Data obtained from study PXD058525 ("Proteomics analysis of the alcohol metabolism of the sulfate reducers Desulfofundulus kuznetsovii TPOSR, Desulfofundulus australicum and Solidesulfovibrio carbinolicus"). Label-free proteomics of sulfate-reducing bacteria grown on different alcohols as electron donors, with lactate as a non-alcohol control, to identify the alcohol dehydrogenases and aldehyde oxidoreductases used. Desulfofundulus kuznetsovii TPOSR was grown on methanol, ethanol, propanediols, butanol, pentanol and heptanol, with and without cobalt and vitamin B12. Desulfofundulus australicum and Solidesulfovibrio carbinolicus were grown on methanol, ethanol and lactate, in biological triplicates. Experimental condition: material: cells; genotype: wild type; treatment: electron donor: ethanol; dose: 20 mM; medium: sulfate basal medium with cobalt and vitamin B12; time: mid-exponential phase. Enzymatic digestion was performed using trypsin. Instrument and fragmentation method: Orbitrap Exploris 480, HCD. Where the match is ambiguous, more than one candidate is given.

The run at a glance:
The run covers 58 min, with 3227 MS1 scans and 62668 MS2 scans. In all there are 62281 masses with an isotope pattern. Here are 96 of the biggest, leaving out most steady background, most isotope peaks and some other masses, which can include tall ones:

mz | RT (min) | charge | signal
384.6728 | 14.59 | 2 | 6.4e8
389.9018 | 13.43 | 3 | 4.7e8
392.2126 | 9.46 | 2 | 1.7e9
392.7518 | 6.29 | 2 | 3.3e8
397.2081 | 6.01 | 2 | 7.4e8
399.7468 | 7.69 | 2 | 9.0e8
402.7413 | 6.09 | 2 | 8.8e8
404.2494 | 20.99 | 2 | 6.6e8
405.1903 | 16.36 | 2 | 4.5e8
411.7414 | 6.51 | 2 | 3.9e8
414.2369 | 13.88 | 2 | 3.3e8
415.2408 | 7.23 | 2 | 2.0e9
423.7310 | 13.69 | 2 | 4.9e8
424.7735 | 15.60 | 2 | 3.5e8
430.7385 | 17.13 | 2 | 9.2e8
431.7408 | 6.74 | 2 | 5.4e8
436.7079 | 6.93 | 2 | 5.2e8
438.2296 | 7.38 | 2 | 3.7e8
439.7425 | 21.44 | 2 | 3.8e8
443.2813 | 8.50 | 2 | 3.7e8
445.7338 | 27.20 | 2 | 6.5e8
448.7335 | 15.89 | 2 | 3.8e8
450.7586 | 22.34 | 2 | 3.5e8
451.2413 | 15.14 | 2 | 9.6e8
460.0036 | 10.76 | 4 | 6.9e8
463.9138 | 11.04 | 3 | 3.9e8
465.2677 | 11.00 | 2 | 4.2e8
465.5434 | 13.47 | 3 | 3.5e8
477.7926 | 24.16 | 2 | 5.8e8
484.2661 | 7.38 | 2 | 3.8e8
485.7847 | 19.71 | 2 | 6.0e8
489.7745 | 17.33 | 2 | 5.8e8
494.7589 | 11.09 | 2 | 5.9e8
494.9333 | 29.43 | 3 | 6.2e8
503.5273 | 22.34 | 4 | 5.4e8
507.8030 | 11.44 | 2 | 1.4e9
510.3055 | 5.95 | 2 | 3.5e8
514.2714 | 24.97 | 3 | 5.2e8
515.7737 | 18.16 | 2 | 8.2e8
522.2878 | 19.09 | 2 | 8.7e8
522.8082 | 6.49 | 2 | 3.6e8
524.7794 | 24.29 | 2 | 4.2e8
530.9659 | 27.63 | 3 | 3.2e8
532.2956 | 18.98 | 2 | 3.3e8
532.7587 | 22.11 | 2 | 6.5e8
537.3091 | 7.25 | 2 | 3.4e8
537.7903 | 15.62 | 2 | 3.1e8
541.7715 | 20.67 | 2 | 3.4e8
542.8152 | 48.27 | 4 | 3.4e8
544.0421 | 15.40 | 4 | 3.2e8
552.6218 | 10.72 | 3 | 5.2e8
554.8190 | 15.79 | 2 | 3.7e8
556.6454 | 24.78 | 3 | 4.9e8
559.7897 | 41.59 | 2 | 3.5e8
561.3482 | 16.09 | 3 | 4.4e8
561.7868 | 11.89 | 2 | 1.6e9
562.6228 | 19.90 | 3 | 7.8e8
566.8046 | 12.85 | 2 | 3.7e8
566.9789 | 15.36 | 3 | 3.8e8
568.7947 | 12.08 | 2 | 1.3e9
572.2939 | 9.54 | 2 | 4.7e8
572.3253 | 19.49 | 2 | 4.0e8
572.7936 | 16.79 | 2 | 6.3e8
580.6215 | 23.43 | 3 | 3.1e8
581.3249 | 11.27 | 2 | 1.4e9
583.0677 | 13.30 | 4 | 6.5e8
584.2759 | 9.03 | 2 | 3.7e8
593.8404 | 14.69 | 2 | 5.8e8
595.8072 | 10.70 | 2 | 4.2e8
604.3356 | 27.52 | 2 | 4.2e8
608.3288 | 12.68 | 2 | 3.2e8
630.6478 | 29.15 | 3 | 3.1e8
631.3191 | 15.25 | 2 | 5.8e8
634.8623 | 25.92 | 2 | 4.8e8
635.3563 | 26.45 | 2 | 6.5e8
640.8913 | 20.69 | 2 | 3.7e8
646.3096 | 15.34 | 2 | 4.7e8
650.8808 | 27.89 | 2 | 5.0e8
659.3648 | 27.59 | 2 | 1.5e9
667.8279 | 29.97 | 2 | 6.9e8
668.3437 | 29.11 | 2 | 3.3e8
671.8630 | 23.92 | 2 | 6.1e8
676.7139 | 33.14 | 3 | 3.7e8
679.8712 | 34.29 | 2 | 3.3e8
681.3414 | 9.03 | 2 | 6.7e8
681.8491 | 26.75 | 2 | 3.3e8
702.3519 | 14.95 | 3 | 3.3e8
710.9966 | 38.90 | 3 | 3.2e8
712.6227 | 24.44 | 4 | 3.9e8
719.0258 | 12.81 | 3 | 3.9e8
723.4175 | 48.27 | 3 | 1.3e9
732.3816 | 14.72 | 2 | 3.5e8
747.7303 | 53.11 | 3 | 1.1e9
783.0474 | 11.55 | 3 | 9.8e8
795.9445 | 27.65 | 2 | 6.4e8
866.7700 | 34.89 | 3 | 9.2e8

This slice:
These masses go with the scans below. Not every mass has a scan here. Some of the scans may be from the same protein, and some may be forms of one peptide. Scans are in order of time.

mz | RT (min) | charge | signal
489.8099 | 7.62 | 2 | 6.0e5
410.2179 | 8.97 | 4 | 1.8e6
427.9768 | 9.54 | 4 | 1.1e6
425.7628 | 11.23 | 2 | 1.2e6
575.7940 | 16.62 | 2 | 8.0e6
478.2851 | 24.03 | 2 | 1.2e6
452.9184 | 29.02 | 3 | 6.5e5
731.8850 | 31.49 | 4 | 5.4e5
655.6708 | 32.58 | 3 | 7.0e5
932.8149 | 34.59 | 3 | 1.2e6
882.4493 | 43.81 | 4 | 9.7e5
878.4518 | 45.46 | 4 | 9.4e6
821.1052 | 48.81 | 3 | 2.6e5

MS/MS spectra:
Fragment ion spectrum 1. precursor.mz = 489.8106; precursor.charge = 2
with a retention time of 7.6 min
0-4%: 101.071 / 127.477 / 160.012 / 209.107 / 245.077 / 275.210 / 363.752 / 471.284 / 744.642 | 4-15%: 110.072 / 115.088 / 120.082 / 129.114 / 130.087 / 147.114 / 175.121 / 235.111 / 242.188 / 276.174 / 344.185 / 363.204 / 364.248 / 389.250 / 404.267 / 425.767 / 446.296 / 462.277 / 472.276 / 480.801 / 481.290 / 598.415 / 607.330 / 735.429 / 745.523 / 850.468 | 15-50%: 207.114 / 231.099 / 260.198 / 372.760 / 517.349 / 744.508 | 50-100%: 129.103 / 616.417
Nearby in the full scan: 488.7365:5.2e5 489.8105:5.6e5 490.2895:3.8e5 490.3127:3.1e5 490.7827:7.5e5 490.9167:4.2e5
Interpretation: SFKVITRK
Estimated confidence: 0.99
Source protein: Transcriptional regulator (C3Y92_04725, A0A4P6HHI4, Solidesulfovibrio carbinolicus)
Ions assigned: imm. F = 120.08 | y1-18 = 129.10 | imm. R = 129.11 | y1-17 = 130.09 | y1 = 147.11 | a2 = 207.11 | b2 = 235.11 | FK internal = 276.17 | b3 = 363.20 | y6-18^2+ = 363.75 | y6-17^2+ = 364.25 | y6^2+ = 372.76 | y3 = 404.27 | y7^2+ = 446.30 | b4 = 462.28 | precursor-18^2+ = 480.80 | precursor-17^2+ = 481.29 | y4 = 517.35 | y5-18 = 598.42 | y5 = 616.42 | y6 = 744.51

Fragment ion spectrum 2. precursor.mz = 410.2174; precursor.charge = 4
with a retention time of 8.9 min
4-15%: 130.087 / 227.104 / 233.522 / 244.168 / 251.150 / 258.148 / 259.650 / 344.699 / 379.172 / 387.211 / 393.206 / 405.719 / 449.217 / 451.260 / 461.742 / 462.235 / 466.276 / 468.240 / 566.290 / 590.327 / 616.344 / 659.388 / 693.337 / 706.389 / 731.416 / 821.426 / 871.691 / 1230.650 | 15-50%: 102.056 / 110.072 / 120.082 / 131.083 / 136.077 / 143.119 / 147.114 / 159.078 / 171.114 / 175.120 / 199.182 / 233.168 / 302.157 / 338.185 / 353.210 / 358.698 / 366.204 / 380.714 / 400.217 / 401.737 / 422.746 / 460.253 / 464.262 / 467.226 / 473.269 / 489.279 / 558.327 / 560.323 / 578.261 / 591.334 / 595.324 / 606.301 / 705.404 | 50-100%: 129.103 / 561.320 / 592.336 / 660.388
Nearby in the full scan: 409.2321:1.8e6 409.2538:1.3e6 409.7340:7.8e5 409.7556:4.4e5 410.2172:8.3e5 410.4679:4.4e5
Interpretation: KHLASHGLTPEEYR
Estimated confidence: 0.90
Source protein: Transcriptional regulator (C3Y92_04725, A0A4P6HHI4, Solidesulfovibrio carbinolicus)
Ions assigned: imm. E = 102.06 | imm. H = 110.07 | imm. Y = 136.08 | y1 = 175.12 | y2 = 338.19 | b7^2+ = 366.20 | precursor-18^4+ = 405.72 | b8^2+ = 422.75 | y3-18 = 449.22 | b9-18^2+ = 464.26 | y3 = 467.23 | b9^2+ = 473.27 | y4-18 = 578.26

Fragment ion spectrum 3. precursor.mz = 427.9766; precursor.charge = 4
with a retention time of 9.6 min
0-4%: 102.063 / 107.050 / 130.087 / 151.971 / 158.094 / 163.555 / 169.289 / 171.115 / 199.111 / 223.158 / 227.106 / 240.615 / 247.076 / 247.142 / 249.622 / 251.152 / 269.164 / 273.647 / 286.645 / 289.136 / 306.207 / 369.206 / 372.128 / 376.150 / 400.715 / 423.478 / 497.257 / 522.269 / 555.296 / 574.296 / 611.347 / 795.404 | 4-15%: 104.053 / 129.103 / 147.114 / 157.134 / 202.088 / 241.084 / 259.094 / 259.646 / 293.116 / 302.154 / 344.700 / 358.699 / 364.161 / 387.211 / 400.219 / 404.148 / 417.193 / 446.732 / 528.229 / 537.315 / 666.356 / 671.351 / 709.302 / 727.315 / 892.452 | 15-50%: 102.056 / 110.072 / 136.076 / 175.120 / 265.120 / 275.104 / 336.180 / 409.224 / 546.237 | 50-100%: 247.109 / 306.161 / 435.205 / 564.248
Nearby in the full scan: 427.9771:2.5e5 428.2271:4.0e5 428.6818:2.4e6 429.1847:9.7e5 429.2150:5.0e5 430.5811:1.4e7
Interpretation: HLASHGLTPEEYRAK
Estimated confidence: 0.99
Source protein: Transcriptional regulator (C3Y92_04725, A0A4P6HHI4, Solidesulfovibrio carbinolicus)
Ions assigned: imm. E = 102.06 | imm. H = 110.07 | y1-18 = 129.10 | y1-17 = 130.09 | imm. Y = 136.08 | y1 = 147.11 | a2 = 223.16 | b2 = 251.15 | y4^2+ = 269.16 | b5^2+ = 273.65 | b6^2+ = 302.15 | b7^2+ = 358.70 | b8-18^2+ = 400.22 | b4 = 409.22 | precursor-18^4+ = 423.48 | y7^2+ = 446.73 | y8^2+ = 497.26 | b10^2+ = 522.27 | y4 = 537.32 | y5 = 666.36 | y6 = 795.40 | y7 = 892.45

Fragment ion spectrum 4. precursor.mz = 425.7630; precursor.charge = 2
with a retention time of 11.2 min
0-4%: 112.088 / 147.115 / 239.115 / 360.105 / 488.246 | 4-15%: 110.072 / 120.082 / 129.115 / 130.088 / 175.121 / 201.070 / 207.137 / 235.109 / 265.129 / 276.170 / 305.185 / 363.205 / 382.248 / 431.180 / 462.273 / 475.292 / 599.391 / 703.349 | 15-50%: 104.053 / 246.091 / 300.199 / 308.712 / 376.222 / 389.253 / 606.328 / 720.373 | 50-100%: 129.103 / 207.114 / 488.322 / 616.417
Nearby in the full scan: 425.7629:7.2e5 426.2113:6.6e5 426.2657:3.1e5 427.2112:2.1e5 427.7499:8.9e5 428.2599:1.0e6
Against scan 1, this peptide measures about 128.10 Da lighter. The peaks in common include that scan's b2, b3 and b4. Shifted by that mass, divided by the ion's charge: that scan's y3 to 276.17 (y2 here), y4 to 389.25 (y3 here), y5 to 488.32 (y4 here), y6 to 616.42 (y5 here), y6^2+ to 308.71 (y5^2+ here).
Interpretation: SFKVITR
Estimated confidence: 0.99
Source protein: Transcriptional regulator (C3Y92_04725, A0A4P6HHI4, Solidesulfovibrio carbinolicus)
Ions assigned: imm. R-17 = 112.09 | imm. F = 120.08 | imm. R = 129.12 | y1 = 175.12 | a2 = 207.11 | b2 = 235.11 | y2 = 276.17 | y5-17^2+ = 300.20 | y5^2+ = 308.71 | b3 = 363.21 | y6^2+ = 382.25 | y3 = 389.25 | b4 = 462.27 | y4 = 488.32 | y5-17 = 599.39 | y5 = 616.42

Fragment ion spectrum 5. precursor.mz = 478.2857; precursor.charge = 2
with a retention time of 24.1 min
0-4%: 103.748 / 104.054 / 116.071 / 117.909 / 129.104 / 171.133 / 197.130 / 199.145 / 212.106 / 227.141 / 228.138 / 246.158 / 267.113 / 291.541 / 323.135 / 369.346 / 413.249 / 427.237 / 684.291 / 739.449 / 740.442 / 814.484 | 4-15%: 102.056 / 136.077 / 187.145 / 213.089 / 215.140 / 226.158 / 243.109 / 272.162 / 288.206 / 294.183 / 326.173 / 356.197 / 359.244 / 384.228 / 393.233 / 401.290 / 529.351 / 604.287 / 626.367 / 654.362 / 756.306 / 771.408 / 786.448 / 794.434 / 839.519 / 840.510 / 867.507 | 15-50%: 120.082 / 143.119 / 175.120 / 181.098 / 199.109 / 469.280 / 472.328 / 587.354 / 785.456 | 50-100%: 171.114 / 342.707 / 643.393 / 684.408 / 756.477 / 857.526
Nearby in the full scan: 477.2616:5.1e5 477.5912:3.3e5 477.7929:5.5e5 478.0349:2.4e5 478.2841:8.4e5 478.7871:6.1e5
Interpretation: GLTPDLIAR
Estimated confidence: 0.99
Source protein: site-specific DNA-methyltransferase (adenine-specific) (C3Y92_08530, A0A4P6HJI1, Solidesulfovibrio carbinolicus)
Ions assigned: a2 = 143.12 | b2 = 171.11 | y1 = 175.12 | LT-28 internal = 187.15 | LT-18 internal = 197.13 | PD internal = 213.09 | LT internal = 215.14 | y2 = 246.16 | b3 = 272.16 | y5^2+ = 294.18 | PDL internal = 326.17 | y6^2+ = 342.71 | y3 = 359.24 | y7-18^2+ = 384.23 | y7^2+ = 393.23 | precursor-18^2+ = 469.28 | y4 = 472.33 | y5 = 587.35 | y6 = 684.41 | y7 = 785.46
Probable co-eluting peptide: PTINQLIR [z=2] - b2 = 199.11 | y2 = 288.21 | y3 = 401.29 | y4 = 529.35 | y5 = 643.39 | y6 = 756.48 | y7 = 857.53

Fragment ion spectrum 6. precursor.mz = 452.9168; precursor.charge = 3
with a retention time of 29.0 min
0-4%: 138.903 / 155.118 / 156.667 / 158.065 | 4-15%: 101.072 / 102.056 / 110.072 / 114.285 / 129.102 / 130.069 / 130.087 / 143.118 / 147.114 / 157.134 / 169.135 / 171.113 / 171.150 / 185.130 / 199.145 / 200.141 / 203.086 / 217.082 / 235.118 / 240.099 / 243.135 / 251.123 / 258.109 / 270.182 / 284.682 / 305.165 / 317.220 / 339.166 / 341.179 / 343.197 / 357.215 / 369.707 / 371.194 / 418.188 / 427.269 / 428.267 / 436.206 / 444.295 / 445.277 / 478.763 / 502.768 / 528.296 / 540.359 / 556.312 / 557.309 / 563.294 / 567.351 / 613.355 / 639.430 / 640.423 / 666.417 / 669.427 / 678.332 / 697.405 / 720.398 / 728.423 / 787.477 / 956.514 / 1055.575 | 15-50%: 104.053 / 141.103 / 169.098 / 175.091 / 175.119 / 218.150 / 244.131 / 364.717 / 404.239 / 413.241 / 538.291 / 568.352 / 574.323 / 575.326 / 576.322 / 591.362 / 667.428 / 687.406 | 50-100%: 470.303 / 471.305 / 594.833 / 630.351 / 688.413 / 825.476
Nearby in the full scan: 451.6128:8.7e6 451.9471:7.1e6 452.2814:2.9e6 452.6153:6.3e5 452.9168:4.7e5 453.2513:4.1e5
Interpretation: MAVVMPHGVLFR
Estimated confidence: 0.99
Source protein: site-specific DNA-methyltransferase (adenine-specific) (C3Y92_08530, A0A4P6HJI1, Solidesulfovibrio carbinolicus)
Ions assigned: imm. M = 104.05 | imm. H = 110.07 | a2 = 175.09 | y1 = 175.12 | b2 = 203.09 | AVV internal = 270.18 | y2-17 = 305.17 | y6^2+ = 364.72 | y7^2+ = 413.24 | y8^2+ = 478.76 | y9^2+ = 528.30 | y5 = 591.36 | y11^2+ = 613.36 | y6 = 728.42 | y7 = 825.48 | y8 = 956.51 | y9 = 1055.58

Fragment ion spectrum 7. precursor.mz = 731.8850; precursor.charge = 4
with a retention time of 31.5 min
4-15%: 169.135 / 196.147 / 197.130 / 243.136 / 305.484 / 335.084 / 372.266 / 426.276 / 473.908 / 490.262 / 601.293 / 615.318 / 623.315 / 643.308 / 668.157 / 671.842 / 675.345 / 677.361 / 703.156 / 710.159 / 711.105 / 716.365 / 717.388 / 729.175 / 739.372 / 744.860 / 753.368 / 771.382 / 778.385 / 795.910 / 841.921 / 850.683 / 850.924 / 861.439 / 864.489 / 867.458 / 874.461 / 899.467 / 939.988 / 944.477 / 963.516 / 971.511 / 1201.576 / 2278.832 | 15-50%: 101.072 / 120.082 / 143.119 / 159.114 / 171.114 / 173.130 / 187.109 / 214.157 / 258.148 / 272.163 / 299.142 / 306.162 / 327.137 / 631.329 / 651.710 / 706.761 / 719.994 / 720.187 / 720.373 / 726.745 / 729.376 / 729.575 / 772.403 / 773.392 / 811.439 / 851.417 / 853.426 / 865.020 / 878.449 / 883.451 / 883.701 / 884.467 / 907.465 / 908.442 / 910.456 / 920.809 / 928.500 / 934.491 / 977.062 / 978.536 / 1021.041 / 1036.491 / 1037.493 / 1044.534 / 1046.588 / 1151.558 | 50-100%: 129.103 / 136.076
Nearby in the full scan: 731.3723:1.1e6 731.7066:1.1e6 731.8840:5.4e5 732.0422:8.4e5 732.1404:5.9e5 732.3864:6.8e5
Interpretation: SVASGIAALTTGQPVLGQEEAATPGMDPKK
Estimated confidence: 0.60
Source protein: Transcriptional regulator (C3Y92_04725, A0A4P6HHI4, Solidesulfovibrio carbinolicus), if the peptide is right
Ions assigned: imm. Q = 101.07 | y1-18 = 129.10 | a2 = 159.11 | b2 = 187.11 | b3 = 258.15 | y3 = 372.27 | y5-17 = 601.29 | y6 = 675.35 | y7 = 772.40 | y17^2+ = 884.47 | y18-17^2+ = 939.99 | y9 = 944.48
Probable co-eluting peptide: YYFVEKNVIQGGYPLDMR [z=3] - y2 = 306.16 | b2 = 327.14 | y5 = 631.33 | y7 = 851.42 | y8 = 908.44 | y9 = 1036.49

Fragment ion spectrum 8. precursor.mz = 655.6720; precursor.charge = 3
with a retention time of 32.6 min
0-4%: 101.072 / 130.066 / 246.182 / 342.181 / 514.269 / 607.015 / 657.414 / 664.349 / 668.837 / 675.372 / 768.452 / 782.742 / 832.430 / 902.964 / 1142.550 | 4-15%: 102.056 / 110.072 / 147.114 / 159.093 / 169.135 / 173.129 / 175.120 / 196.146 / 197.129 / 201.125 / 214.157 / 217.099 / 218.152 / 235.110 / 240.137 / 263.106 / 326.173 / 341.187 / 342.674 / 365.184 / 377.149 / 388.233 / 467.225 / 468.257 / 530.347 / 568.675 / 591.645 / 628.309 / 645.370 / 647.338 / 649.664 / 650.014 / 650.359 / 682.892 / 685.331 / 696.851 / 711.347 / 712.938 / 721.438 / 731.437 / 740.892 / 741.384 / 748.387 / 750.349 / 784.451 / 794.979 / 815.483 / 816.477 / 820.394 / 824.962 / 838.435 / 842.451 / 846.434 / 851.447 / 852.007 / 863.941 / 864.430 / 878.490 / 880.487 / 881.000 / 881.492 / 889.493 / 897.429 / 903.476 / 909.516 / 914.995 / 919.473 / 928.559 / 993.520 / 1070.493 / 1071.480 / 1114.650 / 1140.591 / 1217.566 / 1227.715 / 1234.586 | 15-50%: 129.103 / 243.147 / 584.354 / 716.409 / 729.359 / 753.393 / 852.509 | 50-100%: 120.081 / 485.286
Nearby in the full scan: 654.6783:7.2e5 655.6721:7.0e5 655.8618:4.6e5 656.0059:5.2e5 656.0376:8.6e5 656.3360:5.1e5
Interpretation: QLENPDKFDFFVPAAAR
Estimated confidence: 0.99
Source protein: site-specific DNA-methyltransferase (adenine-specific) (C3Y92_08530, A0A4P6HJI1, Solidesulfovibrio carbinolicus)
Ions assigned: a1 = 101.07 | imm. E = 102.06 | imm. F = 120.08 | y1 = 175.12 | a2 = 214.16 | PAA internal = 240.14 | y5^2+ = 243.15 | PDK internal = 341.19 | y4 = 388.23 | b4-18 = 467.23 | y5-17 = 468.26 | y5 = 485.29 | y6 = 584.35 | precursor-18^3+ = 649.66 | y13^2+ = 740.89 | PDKFDF internal = 750.35 | y8 = 878.49 | y9 = 993.52 | b9-17 = 1070.49 | y10 = 1140.59 | b10-17 = 1217.57 | b10 = 1234.59
Probable co-eluting peptide: IREDNTIENGLHLWIVADNIRK [z=4] - y1 = 147.11 | b4 = 514.27 | y4 = 530.35 | b5 = 628.31 | y5 = 645.37 | y6 = 716.41 | b6 = 729.36 | y7 = 815.48 | y8 = 928.56 | y9 = 1114.65 | b10 = 1142.55

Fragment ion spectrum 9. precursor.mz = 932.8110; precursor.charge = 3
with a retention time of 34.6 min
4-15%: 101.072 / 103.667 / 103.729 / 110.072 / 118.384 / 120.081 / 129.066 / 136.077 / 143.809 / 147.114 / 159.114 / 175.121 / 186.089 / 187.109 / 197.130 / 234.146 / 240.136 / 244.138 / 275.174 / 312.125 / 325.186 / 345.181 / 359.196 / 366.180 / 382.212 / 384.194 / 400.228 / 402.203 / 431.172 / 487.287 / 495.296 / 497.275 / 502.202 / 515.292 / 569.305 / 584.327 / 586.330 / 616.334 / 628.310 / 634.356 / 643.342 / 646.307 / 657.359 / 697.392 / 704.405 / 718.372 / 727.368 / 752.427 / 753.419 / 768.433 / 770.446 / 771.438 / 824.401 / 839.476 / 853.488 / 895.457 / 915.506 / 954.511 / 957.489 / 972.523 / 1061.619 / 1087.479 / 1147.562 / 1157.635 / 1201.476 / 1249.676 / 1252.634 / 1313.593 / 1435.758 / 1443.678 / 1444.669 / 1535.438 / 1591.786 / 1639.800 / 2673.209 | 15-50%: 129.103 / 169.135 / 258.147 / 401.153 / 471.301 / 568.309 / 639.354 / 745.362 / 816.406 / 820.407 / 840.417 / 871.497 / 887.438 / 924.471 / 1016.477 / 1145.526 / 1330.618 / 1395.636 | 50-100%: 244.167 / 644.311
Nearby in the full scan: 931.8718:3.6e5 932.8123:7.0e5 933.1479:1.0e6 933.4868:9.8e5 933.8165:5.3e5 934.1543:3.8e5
Interpretation: SVASGIAALTTGQPVLGQEEAATPGMDPK
Estimated confidence: 0.99
Source protein: Transcriptional regulator (C3Y92_04725, A0A4P6HHI4, Solidesulfovibrio carbinolicus)
Ions assigned: imm. Q = 101.07 | y1-18 = 129.10 | y1 = 147.11 | a2 = 159.11 | PV-28 internal = 169.14 | GQ internal = 186.09 | b2 = 187.11 | PV internal = 197.13 | b3-18 = 240.14 | y2 = 244.17 | b3 = 258.15 | b4 = 345.18 | y3 = 359.20 | GQPV internal = 382.21 | b5-18 = 384.19 | PGMD internal = 401.15 | b5 = 402.20 | PVLGQ internal = 495.30 | b6-18 = 497.28 | b6 = 515.29 | b7-18 = 568.31 | b7 = 586.33 | b8-18 = 639.35 | y6 = 644.31 | b8 = 657.36 | y7 = 745.36 | b9-18 = 752.43 | b9 = 770.45 | y8 = 816.41 | y16^2+ = 820.41 | b10-18 = 853.49 | b10 = 871.50 | y9 = 887.44 | b11-18 = 954.51 | b11 = 972.52 | y10 = 1016.48 | y11 = 1145.53 | b13 = 1157.64 | y13-17 = 1313.59 | y13 = 1330.62 | y14 = 1443.68 | y16 = 1639.80

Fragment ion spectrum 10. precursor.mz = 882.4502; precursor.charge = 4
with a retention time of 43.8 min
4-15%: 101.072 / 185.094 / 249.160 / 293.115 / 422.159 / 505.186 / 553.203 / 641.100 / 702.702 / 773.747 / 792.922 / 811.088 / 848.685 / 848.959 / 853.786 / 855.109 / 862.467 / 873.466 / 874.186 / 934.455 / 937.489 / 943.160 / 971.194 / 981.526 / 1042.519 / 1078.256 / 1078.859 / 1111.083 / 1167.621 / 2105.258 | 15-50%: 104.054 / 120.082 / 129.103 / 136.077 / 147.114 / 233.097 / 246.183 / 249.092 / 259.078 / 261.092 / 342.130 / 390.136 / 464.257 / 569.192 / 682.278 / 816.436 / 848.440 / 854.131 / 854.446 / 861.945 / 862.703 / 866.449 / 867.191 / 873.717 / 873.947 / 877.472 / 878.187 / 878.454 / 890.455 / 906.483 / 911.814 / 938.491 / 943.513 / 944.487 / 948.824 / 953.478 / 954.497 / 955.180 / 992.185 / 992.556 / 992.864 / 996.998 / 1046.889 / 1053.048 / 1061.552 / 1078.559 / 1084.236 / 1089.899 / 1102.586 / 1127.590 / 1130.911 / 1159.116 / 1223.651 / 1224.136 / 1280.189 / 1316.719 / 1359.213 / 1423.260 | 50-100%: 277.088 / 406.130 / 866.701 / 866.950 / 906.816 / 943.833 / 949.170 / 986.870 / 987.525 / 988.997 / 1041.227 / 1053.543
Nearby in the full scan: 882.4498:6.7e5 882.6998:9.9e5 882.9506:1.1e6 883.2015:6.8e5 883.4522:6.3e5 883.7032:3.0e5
Interpretation: M[+15.9949]EEYLQSALEIVKAQAGSRPMTEEEILSMVK
Estimated confidence: 0.99
Source protein: Transcriptional regulator (C3Y92_04725, A0A4P6HHI4, Solidesulfovibrio carbinolicus)
Ions assigned: imm. Q = 101.07 | imm. M = 104.05 | y1-18 = 129.10 | imm. Y = 136.08 | y1 = 147.11 | y2 = 246.18 | a2 = 249.09 | b2-18 = 259.08 | b2 = 277.09 | b3-64 = 342.13 | b3 = 406.13 | EEY internal = 422.16 | y4 = 464.26 | b4 = 569.19 | b5 = 682.28 | y23^3+ = 853.79 | b15-18^2+ = 866.45 | b15-18^2+ 13C = 866.95 | y24^3+ = 877.47 | precursor-17^4+ = 878.19 | y25^3+ = 906.48 | y25^3+ 13C = 906.82 | y17-18^2+ = 944.49 | y26^3+ = 949.17 | y17^2+ = 953.48 | y27^3+ = 986.87 | y18^2+ = 989.00 | y28^3+ = 1041.23 | y19^2+ = 1053.05 | y19^2+ 13C = 1053.54 | y29^3+ = 1084.24 | y20^2+ = 1102.59 | y21^2+ = 1159.12 | y22^2+ = 1223.65 | y23^2+ = 1280.19 | y25^2+ = 1359.21 | y26^2+ = 1423.26

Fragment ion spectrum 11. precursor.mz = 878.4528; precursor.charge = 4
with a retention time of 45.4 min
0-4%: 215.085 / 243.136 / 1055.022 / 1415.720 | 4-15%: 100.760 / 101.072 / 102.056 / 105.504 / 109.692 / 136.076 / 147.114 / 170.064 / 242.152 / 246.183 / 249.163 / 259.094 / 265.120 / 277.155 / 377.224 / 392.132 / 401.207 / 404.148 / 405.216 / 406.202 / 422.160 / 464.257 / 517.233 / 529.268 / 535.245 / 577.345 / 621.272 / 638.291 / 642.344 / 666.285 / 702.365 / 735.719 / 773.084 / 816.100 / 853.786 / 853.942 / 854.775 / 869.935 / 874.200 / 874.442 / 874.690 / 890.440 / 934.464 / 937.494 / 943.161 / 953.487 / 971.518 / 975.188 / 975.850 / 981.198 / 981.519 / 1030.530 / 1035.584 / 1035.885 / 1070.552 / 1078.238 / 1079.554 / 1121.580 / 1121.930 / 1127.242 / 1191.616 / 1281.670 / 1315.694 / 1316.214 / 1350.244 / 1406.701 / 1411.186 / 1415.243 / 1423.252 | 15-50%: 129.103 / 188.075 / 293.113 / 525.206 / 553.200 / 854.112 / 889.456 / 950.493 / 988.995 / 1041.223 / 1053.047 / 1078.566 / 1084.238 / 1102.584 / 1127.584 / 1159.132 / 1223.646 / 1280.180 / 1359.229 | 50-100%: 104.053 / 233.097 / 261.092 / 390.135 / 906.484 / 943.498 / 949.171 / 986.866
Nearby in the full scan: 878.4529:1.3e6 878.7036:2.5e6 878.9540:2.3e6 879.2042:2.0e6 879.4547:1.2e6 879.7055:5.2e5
Relative to scan 10, this peptide measures about 15.99 Da lighter. Shared peaks include that scan's y23^3+, y25^2+, y25^3+, y26^2+, y26^3+, y27^3+, y28^3+ and y29^3+. Shifted by that mass: scan 10's b2 to 261.09, b3 to 390.14, b4 to 553.20, b5 to 666.29.
Interpretation: MEEYLQSALEIVKAQAGSRPMTEEEILSMVK
Estimated confidence: 0.99
Source protein: Transcriptional regulator (C3Y92_04725, A0A4P6HHI4, Solidesulfovibrio carbinolicus)
Ions assigned: imm. Q = 101.07 | imm. E = 102.06 | imm. M = 104.05 | y1-18 = 129.10 | imm. Y = 136.08 | y1 = 147.11 | a2 = 233.10 | LQ internal = 242.15 | LE internal = 243.14 | y2 = 246.18 | YL-28 internal = 249.16 | EE internal = 259.09 | b2 = 261.09 | EY-28 internal = 265.12 | YL internal = 277.16 | EY internal = 293.11 | y3 = 377.22 | b3 = 390.14 | SALE internal = 401.21 | EEY-18 internal = 404.15 | YLQ internal = 405.22 | EYL internal = 406.20 | EEY internal = 422.16 | y4 = 464.26 | a4 = 525.21 | EEYL internal = 535.25 | b4 = 553.20 | y5 = 577.35 | a5 = 638.29 | b5 = 666.29 | b19^3+ = 702.37 | y21^3+ = 773.08 | y22^3+ = 816.10 | y23^3+ = 853.79 | y15^2+ = 853.94 | precursor-17^4+ = 874.20 | y16^2+ = 889.46 | y25^3+ = 906.48 | y26^3+ = 949.17 | y17^2+ = 953.49 | y27^3+ = 986.87 | y18^2+ = 989.00 | y28^3+ = 1041.22 | b19^2+ = 1053.05 | y29^3+ = 1084.24 | y20^2+ = 1102.58 | y30^3+ = 1127.24 | y30^3+ 13C = 1127.58 | y21^2+ = 1159.13 | y22^2+ = 1223.65 | y23^2+ = 1280.18 | y24^2+ = 1315.69 | y25^2+ = 1359.23 | b12 = 1406.70 | b25^2+ = 1411.19 | y26^2+ = 1423.25

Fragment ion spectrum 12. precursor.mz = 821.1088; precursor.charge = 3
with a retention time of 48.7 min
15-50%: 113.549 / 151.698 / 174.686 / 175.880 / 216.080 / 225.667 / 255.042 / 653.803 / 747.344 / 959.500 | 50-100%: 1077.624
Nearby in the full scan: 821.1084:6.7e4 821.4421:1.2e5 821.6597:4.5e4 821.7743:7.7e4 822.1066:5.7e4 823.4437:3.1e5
Interpretation: not identified

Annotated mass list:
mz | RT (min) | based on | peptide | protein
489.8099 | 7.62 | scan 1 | SFKVITRK | Transcriptional regulator (A0A4P6HHI4)
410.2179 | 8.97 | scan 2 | KHLASHGLTPEEYR | Transcriptional regulator (A0A4P6HHI4)
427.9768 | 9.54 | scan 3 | HLASHGLTPEEYRAK | Transcriptional regulator (A0A4P6HHI4)
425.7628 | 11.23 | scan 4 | SFKVITR | Transcriptional regulator (A0A4P6HHI4)
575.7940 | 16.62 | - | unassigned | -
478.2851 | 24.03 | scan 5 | GLTPDLIAR | site-specific DNA-methyltransferase (adenine-specific) (A0A4P6HJI1)
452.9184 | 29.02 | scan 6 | MAVVMPHGVLFR | site-specific DNA-methyltransferase (adenine-specific) (A0A4P6HJI1)
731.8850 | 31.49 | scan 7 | SVASGIAALTTGQPVLGQEEAATPGMDPKK (uncertain) | Transcriptional regulator (A0A4P6HHI4), if the peptide is right
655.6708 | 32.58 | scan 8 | QLENPDKFDFFVPAAAR | site-specific DNA-methyltransferase (adenine-specific) (A0A4P6HJI1)
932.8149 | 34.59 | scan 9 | SVASGIAALTTGQPVLGQEEAATPGMDPK | Transcriptional regulator (A0A4P6HHI4)
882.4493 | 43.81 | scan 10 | M[+15.9949]EEYLQSALEIVKAQAGSRPMTEEEILSMVK | Transcriptional regulator (A0A4P6HHI4)
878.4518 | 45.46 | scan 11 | MEEYLQSALEIVKAQAGSRPMTEEEILSMVK | Transcriptional regulator (A0A4P6HHI4)
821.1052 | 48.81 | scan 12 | unassigned | -

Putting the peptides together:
- Scans 1, 2, 3, 4, 9, 10 and 11: 6 peptides of Transcriptional regulator (C3Y92_04725, A0A4P6HHI4, Solidesulfovibrio carbinolicus). These scans cover residues 1-60 and 76-98 of its 133 residues. Scan 7 may belong here too.
- Scans 5, 6 and 8: 3 peptides of site-specific DNA-methyltransferase (adenine-specific) (C3Y92_08530, A0A4P6HJI1, Solidesulfovibrio carbinolicus). These scans cover residues 63-88 and 339-350 of its 884 residues.